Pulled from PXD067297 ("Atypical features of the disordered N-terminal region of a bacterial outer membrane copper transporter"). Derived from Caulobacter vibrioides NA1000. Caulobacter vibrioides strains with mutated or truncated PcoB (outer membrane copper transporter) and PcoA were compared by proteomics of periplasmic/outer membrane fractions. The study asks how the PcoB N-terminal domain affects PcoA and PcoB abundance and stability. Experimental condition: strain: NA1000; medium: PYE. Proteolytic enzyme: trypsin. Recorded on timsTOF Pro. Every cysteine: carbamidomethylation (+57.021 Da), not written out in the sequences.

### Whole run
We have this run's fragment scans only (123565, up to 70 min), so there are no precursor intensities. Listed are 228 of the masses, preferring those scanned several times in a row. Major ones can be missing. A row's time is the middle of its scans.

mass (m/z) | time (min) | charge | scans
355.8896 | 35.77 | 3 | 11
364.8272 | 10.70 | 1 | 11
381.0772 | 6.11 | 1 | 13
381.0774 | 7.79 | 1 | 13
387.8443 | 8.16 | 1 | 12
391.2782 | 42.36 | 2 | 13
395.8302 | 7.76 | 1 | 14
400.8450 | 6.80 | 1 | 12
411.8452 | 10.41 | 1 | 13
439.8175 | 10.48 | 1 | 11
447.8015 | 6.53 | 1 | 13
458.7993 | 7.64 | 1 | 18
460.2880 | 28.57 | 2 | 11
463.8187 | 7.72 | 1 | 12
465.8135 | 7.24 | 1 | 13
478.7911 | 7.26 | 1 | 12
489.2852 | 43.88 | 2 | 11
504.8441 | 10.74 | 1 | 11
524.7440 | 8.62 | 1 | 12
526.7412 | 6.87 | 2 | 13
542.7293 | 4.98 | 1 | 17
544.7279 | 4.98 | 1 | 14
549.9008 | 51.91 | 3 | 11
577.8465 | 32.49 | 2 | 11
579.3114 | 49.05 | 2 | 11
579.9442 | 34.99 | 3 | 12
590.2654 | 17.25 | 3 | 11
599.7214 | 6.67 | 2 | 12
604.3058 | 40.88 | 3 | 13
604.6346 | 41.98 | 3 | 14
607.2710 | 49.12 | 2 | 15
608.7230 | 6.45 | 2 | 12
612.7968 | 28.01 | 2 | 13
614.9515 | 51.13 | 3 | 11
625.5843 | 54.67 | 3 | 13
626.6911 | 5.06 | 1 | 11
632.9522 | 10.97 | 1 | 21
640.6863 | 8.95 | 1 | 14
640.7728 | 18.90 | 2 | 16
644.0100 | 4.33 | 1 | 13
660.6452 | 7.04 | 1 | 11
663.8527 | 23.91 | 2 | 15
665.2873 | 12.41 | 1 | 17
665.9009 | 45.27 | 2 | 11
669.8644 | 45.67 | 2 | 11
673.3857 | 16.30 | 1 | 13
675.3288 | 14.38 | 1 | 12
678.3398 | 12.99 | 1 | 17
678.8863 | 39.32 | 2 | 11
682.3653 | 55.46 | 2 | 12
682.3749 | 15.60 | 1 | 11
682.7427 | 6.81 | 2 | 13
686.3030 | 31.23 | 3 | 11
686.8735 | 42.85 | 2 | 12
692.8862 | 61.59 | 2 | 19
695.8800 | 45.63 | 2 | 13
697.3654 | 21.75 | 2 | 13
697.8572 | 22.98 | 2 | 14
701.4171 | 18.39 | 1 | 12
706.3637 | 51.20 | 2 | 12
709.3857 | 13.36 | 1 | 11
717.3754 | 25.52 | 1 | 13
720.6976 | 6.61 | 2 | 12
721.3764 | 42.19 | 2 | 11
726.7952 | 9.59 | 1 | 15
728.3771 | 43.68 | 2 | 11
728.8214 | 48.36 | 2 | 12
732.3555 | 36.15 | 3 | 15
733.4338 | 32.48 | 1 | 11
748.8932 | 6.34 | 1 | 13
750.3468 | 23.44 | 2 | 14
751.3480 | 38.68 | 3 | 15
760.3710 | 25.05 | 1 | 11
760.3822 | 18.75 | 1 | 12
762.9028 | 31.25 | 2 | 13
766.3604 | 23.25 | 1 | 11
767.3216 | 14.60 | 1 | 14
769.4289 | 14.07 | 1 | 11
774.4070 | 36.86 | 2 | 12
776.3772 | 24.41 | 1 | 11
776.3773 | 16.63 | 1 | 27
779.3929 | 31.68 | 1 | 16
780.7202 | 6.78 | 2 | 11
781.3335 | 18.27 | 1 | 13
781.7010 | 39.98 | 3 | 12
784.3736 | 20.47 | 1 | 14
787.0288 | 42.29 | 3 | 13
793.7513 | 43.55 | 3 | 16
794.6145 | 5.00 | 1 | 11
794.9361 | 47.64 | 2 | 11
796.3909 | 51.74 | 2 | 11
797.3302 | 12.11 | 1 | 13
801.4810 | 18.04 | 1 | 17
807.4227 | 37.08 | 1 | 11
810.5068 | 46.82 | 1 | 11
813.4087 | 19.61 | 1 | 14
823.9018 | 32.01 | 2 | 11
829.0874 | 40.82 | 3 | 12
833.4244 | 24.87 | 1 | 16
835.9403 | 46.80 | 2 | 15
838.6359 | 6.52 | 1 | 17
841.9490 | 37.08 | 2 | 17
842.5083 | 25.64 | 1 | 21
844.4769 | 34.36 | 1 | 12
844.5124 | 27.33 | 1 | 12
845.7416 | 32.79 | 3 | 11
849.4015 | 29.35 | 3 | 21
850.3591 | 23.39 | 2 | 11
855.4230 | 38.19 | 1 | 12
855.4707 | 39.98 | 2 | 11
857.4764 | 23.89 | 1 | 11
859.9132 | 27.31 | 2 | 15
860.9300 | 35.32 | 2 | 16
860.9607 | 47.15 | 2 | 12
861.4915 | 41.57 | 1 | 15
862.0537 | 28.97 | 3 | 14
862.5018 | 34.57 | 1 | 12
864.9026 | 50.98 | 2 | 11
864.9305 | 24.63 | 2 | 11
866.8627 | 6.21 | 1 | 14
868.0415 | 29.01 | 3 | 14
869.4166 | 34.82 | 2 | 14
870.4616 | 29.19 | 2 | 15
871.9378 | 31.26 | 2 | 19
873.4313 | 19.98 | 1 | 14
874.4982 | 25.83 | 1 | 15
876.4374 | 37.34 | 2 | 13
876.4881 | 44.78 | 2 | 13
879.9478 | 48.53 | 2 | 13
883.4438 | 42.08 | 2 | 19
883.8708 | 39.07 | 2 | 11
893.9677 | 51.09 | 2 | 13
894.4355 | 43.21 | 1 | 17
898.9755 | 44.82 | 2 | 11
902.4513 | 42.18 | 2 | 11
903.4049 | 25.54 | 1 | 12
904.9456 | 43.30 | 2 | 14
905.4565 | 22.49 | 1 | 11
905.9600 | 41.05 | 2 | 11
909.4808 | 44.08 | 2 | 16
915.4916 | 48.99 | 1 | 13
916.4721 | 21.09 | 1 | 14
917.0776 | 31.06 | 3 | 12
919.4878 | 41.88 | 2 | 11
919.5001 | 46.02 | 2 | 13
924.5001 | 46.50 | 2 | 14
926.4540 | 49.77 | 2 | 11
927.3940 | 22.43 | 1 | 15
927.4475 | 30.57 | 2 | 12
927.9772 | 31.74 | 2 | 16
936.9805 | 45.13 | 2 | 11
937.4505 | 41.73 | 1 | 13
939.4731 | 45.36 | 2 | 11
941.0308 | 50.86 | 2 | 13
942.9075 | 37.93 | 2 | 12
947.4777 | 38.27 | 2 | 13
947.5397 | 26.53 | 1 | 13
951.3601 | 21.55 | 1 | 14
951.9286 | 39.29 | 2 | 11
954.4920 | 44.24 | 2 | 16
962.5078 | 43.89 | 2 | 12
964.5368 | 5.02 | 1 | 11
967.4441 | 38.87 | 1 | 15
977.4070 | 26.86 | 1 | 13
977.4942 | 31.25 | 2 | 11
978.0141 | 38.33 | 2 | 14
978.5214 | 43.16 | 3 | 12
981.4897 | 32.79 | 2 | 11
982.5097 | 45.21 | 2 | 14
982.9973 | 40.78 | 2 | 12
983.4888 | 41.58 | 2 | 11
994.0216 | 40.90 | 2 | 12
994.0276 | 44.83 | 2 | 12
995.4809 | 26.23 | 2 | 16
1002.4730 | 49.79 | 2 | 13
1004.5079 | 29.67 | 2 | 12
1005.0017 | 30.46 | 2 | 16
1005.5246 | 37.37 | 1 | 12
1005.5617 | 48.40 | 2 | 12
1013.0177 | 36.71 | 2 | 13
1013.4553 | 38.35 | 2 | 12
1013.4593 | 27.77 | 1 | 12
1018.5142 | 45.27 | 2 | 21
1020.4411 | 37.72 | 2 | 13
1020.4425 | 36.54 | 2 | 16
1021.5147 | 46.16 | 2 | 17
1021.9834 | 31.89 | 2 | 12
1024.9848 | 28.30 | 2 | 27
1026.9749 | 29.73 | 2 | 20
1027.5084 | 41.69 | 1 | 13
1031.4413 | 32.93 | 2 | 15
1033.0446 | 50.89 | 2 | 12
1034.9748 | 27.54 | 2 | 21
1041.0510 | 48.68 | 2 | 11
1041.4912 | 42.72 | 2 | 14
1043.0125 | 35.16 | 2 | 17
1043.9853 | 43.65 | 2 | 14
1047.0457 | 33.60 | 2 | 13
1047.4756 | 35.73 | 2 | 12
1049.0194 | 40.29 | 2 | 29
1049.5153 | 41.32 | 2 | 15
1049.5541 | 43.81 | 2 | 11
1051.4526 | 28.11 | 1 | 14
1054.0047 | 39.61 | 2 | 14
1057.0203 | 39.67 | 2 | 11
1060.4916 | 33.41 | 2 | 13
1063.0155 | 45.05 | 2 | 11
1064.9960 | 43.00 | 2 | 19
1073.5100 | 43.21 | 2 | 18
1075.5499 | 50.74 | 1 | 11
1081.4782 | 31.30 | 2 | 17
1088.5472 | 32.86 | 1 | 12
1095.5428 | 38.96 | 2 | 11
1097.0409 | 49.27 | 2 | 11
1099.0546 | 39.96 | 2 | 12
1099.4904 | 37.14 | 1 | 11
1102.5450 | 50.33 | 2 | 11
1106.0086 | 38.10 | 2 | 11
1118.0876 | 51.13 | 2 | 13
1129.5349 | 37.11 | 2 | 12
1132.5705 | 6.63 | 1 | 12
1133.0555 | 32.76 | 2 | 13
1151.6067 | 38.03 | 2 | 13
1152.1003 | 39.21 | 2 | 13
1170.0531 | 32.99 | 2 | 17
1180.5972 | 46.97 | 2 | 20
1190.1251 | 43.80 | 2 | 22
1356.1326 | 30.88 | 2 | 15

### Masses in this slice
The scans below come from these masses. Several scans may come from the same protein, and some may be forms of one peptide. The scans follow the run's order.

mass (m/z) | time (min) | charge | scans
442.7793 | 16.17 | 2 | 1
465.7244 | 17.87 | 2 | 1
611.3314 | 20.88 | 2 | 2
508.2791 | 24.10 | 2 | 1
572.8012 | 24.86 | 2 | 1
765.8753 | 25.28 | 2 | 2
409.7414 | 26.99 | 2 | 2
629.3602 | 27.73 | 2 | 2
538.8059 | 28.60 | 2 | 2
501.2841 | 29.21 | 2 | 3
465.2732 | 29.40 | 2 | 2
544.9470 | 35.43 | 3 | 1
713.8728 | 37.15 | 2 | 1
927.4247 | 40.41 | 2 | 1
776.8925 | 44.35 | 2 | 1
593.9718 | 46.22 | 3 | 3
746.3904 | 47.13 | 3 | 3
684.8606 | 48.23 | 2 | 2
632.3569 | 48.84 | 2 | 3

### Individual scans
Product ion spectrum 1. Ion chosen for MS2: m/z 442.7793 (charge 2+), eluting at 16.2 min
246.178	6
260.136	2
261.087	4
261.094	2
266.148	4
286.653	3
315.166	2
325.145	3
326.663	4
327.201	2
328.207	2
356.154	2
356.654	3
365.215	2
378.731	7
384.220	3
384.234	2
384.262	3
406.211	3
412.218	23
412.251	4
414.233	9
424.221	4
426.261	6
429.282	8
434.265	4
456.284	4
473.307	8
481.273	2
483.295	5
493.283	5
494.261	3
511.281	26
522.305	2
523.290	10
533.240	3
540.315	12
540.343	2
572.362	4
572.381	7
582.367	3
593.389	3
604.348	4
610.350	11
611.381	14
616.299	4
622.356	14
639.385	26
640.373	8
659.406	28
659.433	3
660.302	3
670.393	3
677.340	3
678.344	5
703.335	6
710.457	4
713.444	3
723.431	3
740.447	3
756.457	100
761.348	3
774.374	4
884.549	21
Peaks accounted for: 756.457 y7, 659.406 y6, 639.385 b6, 412.218 internal PSVQ, 884.549 prec, 611.381 a6, 622.356 b6-NH3, 540.315 b5, 610.350 internal PSVQVV, 523.290 b5-NH3, 414.233 internal SVQV, 473.307 y4, 572.381 y5, 378.731 y7²⁺, 246.178 y2, 456.284 y4-NH3, 434.265 prec-NH3²⁺, 412.251 b4, 384.262 a4, 522.305 b5-H2O, 315.166 internal SVQ, 327.201 internal VQV
First choice: KPSVQVVK, 99%

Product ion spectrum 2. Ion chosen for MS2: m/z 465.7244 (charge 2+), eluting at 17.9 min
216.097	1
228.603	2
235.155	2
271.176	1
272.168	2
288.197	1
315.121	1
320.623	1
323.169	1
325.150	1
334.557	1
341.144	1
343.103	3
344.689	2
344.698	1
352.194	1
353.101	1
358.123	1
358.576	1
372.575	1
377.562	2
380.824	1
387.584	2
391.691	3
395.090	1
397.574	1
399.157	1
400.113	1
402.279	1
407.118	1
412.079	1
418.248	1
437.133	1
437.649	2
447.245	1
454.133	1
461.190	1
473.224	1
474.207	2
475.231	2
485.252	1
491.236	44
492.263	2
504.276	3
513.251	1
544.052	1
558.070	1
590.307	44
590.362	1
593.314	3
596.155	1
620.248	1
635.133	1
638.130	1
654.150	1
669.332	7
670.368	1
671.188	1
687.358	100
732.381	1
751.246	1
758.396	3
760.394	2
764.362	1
Peaks accounted for: 687.358 y6, 491.236 y4, 590.307 y5, 758.396 y7, 474.207 y4-NH3, 473.224 y4-H2O, 216.097 a3, 341.144 b4
First choice: DGAPVGCVR, 95%

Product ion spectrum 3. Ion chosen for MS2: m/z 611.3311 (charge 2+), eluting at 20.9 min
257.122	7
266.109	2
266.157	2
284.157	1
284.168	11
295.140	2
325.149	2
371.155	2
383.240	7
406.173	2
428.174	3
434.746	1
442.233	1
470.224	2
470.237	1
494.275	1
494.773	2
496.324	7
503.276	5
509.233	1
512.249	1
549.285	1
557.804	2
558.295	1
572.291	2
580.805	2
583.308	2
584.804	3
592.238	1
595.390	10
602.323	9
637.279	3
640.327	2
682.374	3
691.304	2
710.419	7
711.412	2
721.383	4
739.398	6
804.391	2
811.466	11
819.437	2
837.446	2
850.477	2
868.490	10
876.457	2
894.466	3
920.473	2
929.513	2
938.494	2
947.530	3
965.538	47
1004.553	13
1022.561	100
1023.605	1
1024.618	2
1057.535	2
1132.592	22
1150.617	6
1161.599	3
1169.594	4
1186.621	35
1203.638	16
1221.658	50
Peaks accounted for: 1022.561 y10, 1221.658 prec, 965.538 y9, 1004.553 y10-H2O, 284.168 y2, 811.466 y7, 868.490 y8, 595.390 y5, 602.323 prec-H2O²⁺, 383.240 y3, 257.122 b3, 710.419 y6, 496.324 y4, 1150.617 y11, 503.276 y10-NH3²⁺, 947.530 y9-H2O, 1057.535 b11-H2O, 938.494 b10, 920.473 b10-H2O, 371.155 internal PGTD, 583.308 internal PGTDVL, 470.224 internal PGTDV, 850.477 y8-H2O, 512.249 b6, 434.746 y8²⁺
First choice: AQGPGTDVLVHK, 99%

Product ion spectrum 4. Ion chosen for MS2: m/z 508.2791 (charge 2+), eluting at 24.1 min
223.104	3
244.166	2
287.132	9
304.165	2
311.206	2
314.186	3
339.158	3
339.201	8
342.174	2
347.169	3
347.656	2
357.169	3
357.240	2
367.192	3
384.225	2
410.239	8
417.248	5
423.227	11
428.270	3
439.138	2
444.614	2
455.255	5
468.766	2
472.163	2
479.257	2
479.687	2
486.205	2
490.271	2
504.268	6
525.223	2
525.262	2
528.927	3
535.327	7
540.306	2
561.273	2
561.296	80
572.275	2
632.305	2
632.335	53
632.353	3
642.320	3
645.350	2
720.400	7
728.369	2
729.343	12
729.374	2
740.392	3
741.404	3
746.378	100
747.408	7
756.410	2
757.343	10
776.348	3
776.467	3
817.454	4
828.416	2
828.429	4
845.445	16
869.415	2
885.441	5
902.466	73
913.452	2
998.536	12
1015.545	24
Peaks accounted for: 746.378 y7, 561.296 y5, 902.466 y9, 632.335 y6, 1015.545 prec, 845.445 y8, 729.343 y7-NH3, 423.227 y8²⁺, 287.132 y2-NH3, 504.268 y4, 455.255 b5, 885.441 y9-NH3, 417.248 y3, 367.192 b4-NH3, 304.165 y2, 384.225 b4, 728.369 y7-H2O, 342.174 internal GVNA, 828.416 y8-NH3
First choice: IGVNAGSLER, 99%

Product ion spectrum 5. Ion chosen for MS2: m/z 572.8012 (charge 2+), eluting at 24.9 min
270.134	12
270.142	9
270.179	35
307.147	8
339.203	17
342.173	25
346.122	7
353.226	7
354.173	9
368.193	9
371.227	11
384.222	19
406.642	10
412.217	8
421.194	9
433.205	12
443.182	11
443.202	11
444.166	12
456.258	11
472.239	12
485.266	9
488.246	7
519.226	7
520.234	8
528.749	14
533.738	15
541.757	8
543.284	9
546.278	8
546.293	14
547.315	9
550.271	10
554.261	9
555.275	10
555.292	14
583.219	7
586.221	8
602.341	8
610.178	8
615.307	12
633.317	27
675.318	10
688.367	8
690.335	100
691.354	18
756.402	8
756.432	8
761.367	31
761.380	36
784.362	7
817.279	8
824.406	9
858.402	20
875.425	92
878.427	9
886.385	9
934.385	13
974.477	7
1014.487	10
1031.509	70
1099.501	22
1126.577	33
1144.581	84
Against scan 4, the neutral mass is about 129.04 Da heavier. The peaks in common include scan 4's b4. Moved by the same mass: scan 4's y2 to 433.205 (y3 here), y3 to 546.293 (y4 here), y4 to 633.317 (y5 here), y5 to 690.335 (y6 here), y6 to 761.380 (y7 here).
Peaks accounted for: 690.335 y6, 875.425 y8, 1031.509 y10, 761.380 y7, 270.179 b3, 633.317 y5, 342.173 internal GVNA, 858.402 y8-NH3, 384.222 b4, 546.293 y4, 433.205 y3, 615.307 y5-H2O, 1014.487 y10-NH3, 824.406 b9-NH3, 974.477 y9
First choice: IGVNAGSLERE, 99%

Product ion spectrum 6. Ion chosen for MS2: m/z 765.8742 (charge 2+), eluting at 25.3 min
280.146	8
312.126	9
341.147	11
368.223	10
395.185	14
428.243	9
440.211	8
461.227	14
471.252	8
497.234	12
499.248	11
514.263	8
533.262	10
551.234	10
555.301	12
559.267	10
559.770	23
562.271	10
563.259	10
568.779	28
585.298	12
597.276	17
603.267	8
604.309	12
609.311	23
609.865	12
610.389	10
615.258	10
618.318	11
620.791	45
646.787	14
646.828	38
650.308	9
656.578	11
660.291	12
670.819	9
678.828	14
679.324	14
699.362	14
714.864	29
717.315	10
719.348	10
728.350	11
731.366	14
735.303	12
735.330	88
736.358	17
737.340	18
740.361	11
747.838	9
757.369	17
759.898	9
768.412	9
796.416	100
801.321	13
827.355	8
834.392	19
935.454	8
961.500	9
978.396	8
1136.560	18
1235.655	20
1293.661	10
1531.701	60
Peaks accounted for: 796.416 b8, 735.330 y8, 646.828 b14²⁺, 568.779 b12²⁺, 559.770 b12-H2O²⁺, 609.311 b13-H2O²⁺, 834.392 y9, 1136.560 b12, 757.369 prec-NH3²⁺, 395.185 y4, 497.234 internal PDGAVG, 499.248 b5, 728.350 b15²⁺, 341.147 internal PDGA, 618.318 b13²⁺, 717.315 y8-H2O, 533.262 b11²⁺, 719.348 b15-H2O²⁺, 440.211 internal PDGAV, 471.252 a5, 935.454 y10
First choice: KPSADPTVPDGAVGYG, 99%

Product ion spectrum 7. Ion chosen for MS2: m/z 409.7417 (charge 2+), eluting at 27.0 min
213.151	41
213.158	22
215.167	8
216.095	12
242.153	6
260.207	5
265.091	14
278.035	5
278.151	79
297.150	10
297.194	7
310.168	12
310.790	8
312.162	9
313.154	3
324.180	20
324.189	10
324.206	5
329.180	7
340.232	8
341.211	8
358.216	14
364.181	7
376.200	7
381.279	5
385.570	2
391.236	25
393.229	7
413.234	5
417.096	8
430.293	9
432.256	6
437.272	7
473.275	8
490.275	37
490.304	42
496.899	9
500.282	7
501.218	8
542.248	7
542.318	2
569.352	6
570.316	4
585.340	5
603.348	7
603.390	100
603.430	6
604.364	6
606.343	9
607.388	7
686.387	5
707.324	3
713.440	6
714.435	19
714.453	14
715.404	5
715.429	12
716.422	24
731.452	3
Peaks accounted for: 603.390 y5, 278.151 y2, 490.304 y4, 391.236 y3, 714.435 y6-NH3, 216.095 b2, 473.275 y4-NH3, 329.180 b3, 731.452 y6
First choice: SQLVIMK, 95%

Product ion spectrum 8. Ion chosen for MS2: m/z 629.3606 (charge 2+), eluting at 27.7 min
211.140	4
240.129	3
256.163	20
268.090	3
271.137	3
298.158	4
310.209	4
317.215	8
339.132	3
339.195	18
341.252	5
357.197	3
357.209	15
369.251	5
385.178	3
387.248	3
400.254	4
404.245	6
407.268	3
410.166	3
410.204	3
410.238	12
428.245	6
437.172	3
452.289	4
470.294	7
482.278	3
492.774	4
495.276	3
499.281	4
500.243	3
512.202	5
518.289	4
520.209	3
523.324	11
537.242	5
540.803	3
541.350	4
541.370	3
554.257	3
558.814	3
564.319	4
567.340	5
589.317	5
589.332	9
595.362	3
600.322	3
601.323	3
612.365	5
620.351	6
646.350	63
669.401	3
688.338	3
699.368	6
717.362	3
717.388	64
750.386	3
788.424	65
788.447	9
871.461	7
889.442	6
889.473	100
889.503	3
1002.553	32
Peaks accounted for: 889.473 y10, 788.424 y9, 717.388 y8, 646.350 y7, 1002.553 y11, 256.163 b3, 357.209 internal LTAA, 523.324 b6-H2O, 589.332 y6, 317.215 y3, 470.294 b5, 871.461 y10-H2O, 699.368 y8-H2O, 404.245 y4, 620.351 prec-H2O²⁺, 612.365 b7, 341.252 a4, 369.251 b4, 452.289 b5-H2O, 492.774 y11-H2O²⁺, 518.289 y5, 669.401 b8, 271.137 internal AAGA
First choice: AAILTAAGANSGLK, 99%

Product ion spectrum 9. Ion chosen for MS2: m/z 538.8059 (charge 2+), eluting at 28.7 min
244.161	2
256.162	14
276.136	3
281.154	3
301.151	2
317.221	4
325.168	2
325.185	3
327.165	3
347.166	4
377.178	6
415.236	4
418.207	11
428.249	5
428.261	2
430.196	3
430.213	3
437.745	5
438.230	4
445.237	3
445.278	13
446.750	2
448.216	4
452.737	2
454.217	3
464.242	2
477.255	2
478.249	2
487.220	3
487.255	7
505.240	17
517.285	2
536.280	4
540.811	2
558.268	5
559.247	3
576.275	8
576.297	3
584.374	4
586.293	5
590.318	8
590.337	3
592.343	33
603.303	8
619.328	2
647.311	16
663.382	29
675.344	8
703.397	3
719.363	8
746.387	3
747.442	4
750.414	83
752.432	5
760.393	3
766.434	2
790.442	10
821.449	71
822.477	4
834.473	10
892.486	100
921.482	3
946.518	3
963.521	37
Peaks accounted for: 892.486 y9, 750.414 y7, 821.449 y8, 963.521 y10, 592.343 y5, 663.382 y6, 256.162 b3, 445.278 y4, 418.207 internal AFQA, 377.178 internal ASAF, 437.745 y9-H2O²⁺, 428.249 y4-NH3, 438.230 y9-NH3²⁺, 317.221 y3, 760.393 b8, 446.750 y9²⁺, 301.151 internal AAAS
First choice: LAAASAFQAVK, 99%

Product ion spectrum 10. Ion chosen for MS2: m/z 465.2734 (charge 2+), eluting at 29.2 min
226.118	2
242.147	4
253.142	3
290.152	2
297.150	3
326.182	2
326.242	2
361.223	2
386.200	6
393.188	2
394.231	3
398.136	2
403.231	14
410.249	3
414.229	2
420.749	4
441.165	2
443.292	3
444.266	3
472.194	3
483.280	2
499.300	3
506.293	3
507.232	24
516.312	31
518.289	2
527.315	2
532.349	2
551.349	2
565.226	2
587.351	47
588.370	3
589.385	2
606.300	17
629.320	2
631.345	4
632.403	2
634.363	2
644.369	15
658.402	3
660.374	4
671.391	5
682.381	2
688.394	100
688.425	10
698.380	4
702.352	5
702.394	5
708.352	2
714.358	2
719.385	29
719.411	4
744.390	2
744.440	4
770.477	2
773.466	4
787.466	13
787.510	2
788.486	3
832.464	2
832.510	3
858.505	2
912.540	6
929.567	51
Peaks accounted for: 688.394 y6, 587.351 y5, 516.312 y4, 403.231 y3, 787.466 y7, 386.200 y3-NH3, 420.749 y8-H2O²⁺, 242.147 b3, 394.231 y7²⁺, 414.229 b5, 858.505 y8, 527.315 b6
First choice: AAVTALIDR, 99%

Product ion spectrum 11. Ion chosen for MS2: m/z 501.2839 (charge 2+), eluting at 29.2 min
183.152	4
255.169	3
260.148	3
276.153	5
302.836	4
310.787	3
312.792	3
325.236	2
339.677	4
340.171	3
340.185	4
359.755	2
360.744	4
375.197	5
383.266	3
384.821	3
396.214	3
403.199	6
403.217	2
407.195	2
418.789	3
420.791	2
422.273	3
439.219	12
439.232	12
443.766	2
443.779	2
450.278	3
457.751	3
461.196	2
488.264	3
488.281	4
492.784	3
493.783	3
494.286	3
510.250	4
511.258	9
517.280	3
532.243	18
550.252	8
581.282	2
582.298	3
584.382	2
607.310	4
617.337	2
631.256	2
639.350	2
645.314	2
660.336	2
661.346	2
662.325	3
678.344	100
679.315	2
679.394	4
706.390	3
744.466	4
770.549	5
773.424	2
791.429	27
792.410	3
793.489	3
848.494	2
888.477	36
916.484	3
Peaks accounted for: 678.344 y6, 888.477 y8, 791.429 y7, 439.219 y3, 276.153 y2, 339.677 y6²⁺, 510.250 y4, 183.152 a2, 396.214 y7²⁺, 581.282 y5, 773.424 y7-H2O, 660.336 y6-H2O
First choice: LPLPAAYEK, 99%

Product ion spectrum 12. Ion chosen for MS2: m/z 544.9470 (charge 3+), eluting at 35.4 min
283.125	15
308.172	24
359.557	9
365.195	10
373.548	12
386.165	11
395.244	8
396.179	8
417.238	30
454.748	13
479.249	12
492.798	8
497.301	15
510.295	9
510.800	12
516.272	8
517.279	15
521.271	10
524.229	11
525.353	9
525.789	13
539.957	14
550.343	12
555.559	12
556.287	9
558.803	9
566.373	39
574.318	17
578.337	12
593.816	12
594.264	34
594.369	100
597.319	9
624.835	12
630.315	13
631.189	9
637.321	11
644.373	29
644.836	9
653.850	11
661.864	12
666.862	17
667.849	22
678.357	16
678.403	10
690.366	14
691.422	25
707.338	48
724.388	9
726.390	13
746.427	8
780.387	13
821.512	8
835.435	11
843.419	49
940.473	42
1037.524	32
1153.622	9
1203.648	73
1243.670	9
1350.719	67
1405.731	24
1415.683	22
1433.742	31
Peaks accounted for: 1203.648 b12, 1350.719 b13, 707.338 b7, 594.264 b6, 1433.742 b14-H2O, 308.172 b3, 666.862 b13-H2O²⁺, 283.125 y2, 517.279 b10²⁺, 726.390 b14²⁺, 780.387 y7-H2O, 454.748 y8-H2O²⁺, 593.816 b12-NH3²⁺, 835.435 b8, 386.165 internal VGND, 365.195 b4, 521.271 y14³⁺
First choice: AHVGNDIKPTLGFTY, 99%

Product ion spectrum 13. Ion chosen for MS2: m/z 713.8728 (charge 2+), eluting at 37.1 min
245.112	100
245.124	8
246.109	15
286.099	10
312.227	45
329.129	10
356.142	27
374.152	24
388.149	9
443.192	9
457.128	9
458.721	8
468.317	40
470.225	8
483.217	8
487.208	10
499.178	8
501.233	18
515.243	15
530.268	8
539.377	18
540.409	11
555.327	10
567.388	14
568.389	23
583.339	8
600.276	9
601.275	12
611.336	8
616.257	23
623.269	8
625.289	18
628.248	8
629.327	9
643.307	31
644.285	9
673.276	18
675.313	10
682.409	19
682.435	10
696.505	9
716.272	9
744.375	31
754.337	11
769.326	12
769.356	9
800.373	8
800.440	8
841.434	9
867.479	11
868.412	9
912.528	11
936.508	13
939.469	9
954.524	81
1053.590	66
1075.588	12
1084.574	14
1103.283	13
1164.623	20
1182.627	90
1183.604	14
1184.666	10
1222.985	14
Peaks accounted for: 245.112 y2, 1182.627 b13, 954.524 b11, 1053.590 b12, 312.227 b3, 468.317 b5, 356.142 y3-H2O, 374.152 y3, 1164.623 b13-H2O, 682.409 b7, 567.388 b6, 936.508 b11-H2O, 601.275 y6
First choice: VVLVGVDGSGAVEPE, 99%

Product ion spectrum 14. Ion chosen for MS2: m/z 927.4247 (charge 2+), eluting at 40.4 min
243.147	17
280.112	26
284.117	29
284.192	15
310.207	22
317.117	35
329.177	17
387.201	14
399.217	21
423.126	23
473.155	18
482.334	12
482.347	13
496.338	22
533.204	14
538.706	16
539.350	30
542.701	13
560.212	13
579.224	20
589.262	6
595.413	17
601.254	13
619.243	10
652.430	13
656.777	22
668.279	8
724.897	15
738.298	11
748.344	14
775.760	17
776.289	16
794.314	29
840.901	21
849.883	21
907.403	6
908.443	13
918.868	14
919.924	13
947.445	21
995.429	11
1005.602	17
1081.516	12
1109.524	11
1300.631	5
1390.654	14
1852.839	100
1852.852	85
Peaks accounted for: 794.314 b8, 947.445 y9, 579.224 b5, 1390.654 y14, 619.243 y6, 907.403 b9
First choice: GVCFDTGGISIKPADGME, 80%

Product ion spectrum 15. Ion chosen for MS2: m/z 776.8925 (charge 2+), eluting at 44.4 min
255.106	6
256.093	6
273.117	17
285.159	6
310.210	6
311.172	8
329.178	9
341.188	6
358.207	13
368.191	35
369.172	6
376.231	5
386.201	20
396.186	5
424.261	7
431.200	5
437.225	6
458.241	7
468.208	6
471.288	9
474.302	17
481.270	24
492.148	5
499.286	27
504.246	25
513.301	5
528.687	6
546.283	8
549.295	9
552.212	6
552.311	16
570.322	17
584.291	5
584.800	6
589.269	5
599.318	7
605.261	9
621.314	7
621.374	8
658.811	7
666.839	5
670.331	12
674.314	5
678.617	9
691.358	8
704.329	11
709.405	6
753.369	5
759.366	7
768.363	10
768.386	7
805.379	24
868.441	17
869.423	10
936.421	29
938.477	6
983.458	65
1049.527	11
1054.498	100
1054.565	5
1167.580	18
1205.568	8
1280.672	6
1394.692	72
Peaks accounted for: 1054.498 y9, 983.458 y8, 368.191 b4-H2O, 499.286 b5, 481.270 b5-H2O, 386.201 b4, 1167.580 y10, 273.117 b3, 570.322 b6, 474.302 y4, 868.441 y7, 552.311 b6-H2O, 358.207 y3-NH3, 471.288 a5, 329.178 internal NTL, 311.172 internal NTL-H2O, 621.374 y5, 691.358 y12²⁺, 768.386 prec-NH3²⁺, 1280.672 y11, 256.093 b3-NH3, 369.172 b4-NH3, 255.106 b3-H2O, 584.291 y10²⁺
First choice: GNTLLADCSFVSLR, 99%

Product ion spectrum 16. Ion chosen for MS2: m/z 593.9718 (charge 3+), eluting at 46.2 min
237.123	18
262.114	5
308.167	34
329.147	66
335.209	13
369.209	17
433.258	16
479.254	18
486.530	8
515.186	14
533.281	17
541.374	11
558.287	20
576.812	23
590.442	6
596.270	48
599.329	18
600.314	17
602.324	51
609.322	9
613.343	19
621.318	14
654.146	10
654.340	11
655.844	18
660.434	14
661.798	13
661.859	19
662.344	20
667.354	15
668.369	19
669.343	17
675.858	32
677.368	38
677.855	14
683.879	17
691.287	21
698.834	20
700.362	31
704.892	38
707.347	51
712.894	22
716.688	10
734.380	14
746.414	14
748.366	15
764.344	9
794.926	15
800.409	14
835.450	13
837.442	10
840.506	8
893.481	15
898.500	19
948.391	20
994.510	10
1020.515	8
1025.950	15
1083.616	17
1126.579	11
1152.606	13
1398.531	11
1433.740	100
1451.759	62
Against scan 12, this peptide measures about 147.07 Da heavier. Shared peaks include that scan's b3, b7 and b8.
Peaks accounted for: 1433.740 b14-H2O, 329.147 y2, 1451.759 b14, 602.324 b12²⁺, 707.347 b7, 308.167 b3, 675.858 b13²⁺, 369.209 internal PTLG, 667.354 b13-NH3²⁺, 835.450 b8
First choice: AHVGNDIKPTLGFTYF, 65%

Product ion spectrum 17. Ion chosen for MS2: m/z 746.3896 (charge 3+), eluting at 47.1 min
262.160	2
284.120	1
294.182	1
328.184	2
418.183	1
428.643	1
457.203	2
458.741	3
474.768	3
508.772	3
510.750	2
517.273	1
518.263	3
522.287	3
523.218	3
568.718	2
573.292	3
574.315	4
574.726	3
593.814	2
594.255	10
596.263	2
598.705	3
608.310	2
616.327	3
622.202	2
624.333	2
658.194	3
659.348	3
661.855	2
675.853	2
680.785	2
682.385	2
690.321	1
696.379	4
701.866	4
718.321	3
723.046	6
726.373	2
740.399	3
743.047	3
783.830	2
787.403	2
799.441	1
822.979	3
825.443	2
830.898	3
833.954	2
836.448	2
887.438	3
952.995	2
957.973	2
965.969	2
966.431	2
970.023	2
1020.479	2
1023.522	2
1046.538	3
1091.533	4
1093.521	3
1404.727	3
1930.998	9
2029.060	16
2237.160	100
Relative to scan 12, this peptide measures about 604.33 Da heavier. Shared peaks include that scan's b6, b10²⁺ and b14²⁺. Moved by the same mass: that scan's y2 to 887.438 (y7 here).
Peaks accounted for: 2029.060 y18, 594.255 b6, 701.866 y12²⁺, 1091.533 y9, 740.399 prec-H2O³⁺, 887.438 y7, 726.373 b14²⁺, 593.814 b12-NH3²⁺, 675.853 b13²⁺, 690.321 b7-NH3, 517.273 b10²⁺
First choice: AHVGNDIKPTLGFTYFLTDK, 90%

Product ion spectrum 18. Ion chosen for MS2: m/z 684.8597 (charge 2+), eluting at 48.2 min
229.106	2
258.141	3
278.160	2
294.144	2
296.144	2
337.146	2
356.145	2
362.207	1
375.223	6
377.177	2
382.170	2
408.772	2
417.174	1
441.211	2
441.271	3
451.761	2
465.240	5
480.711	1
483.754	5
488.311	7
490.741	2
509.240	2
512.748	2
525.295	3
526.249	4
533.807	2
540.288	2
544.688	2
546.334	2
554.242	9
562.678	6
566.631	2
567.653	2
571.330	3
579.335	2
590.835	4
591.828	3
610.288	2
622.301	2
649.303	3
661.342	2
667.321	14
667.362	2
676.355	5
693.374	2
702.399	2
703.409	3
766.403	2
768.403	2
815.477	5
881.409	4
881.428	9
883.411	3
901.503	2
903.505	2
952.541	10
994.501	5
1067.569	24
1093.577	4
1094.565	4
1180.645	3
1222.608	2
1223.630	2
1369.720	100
Peaks accounted for: 1067.569 y9, 667.321 b6, 952.541 y8, 554.242 b5, 488.311 y4, 375.223 y3, 676.355 prec-NH3²⁺, 994.501 b9, 815.477 y7, 465.240 internal DHIV, 590.835 y10²⁺, 881.409 b8, 1093.577 b10, 258.141 y2-H2O, 441.271 internal IVDL, 1180.645 y10, 649.303 b6-H2O, 525.295 y9-H2O²⁺, 1222.608 b11, 441.211 b8²⁺, 702.399 y6, 766.403 b7, 417.174 b4
First choice: GMIDHIVDLVEK, 99%

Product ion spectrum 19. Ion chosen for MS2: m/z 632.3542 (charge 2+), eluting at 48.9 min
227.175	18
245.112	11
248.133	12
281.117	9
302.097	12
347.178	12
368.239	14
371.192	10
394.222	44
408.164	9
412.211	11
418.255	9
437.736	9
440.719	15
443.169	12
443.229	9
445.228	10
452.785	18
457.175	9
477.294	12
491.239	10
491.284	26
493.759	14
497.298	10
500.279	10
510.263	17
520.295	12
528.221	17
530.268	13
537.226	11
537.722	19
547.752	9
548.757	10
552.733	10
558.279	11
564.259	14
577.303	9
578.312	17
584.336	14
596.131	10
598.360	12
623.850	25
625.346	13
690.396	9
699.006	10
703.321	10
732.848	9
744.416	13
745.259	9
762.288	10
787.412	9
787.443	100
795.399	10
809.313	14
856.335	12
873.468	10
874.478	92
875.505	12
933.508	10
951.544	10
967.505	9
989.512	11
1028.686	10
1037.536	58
Peaks accounted for: 787.443 y7, 874.478 y8, 1037.536 y9, 394.222 y7²⁺, 623.850 prec-NH3²⁺, 227.175 b2, 510.263 y9-H2O²⁺, 690.396 y6, 437.736 y8²⁺, 577.303 y5
First choice: LLYSPLSPFAR, 99%

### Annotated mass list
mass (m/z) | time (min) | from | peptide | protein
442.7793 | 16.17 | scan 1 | KPSVQVVK | pepA
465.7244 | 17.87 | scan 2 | DGAPVGCVR | Acetyltransferase (A0A0H3C4I8)
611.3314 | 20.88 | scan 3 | AQGPGTDVLVHK | ompW
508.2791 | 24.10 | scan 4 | IGVNAGSLER | ispG
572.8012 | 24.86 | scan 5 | IGVNAGSLERE | ispG
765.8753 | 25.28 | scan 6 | KPSADPTVPDGAVGYG | pepA
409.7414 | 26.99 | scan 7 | SQLVIMK | pepA
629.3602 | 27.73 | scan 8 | AAILTAAGANSGLK | ompW
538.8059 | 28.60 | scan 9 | LAAASAFQAVK | pepA
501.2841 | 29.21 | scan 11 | LPLPAAYEK | pepA
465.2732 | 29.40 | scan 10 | AAVTALIDR | Acetyltransferase (A0A0H3C4I8)
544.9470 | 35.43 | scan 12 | AHVGNDIKPTLGFTY | ompW
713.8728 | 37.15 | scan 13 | VVLVGVDGSGAVEPE | pepA
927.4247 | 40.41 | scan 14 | GVCFDTGGISIKPADGME (uncertain) | pepA, if the peptide is right
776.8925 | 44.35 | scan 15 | GNTLLADCSFVSLR | Acetyltransferase (A0A0H3C4I8)
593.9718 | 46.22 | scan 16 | AHVGNDIKPTLGFTYF (uncertain) | ompW, if the peptide is right
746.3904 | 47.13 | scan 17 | AHVGNDIKPTLGFTYFLTDK | ompW
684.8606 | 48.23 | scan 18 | GMIDHIVDLVEK | ispG
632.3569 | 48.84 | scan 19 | LLYSPLSPFAR | Glutathione S-transferase (A0A0H3C3W1)

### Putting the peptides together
- Scans 1, 6, 7, 9, 11 and 13: 6 peptides of Probable cytosol aminopeptidase (pepA, Q9A7M9). These scans cover residues 73-87, 91-101, 145-152, 235-241, 409-417 and 464-479 of its 493 residues. Scan 14 may belong here too.
- Scans 2, 10 and 15: 3 peptides of Acetyltransferase (CCNA_00410, A0A0H3C4I8). These scans cover residues 25-33 and 50-72 of its 176 residues.
- Scans 3, 8, 12 and 17: 4 peptides of OmpW family outer membrane cation channel (ompW, A0A0H3C811). These scans cover residues 47-80 and 96-107 of its 214 residues. Scan 16 may belong here too.
- Scans 4, 5 and 18: 3 peptides of 4-hydroxy-3-methylbut-2-en-1-yl diphosphate synthase (flavodoxin) (ispG, Q9A9W0). These scans cover residues 141-151 and 351-362 of its 383 residues.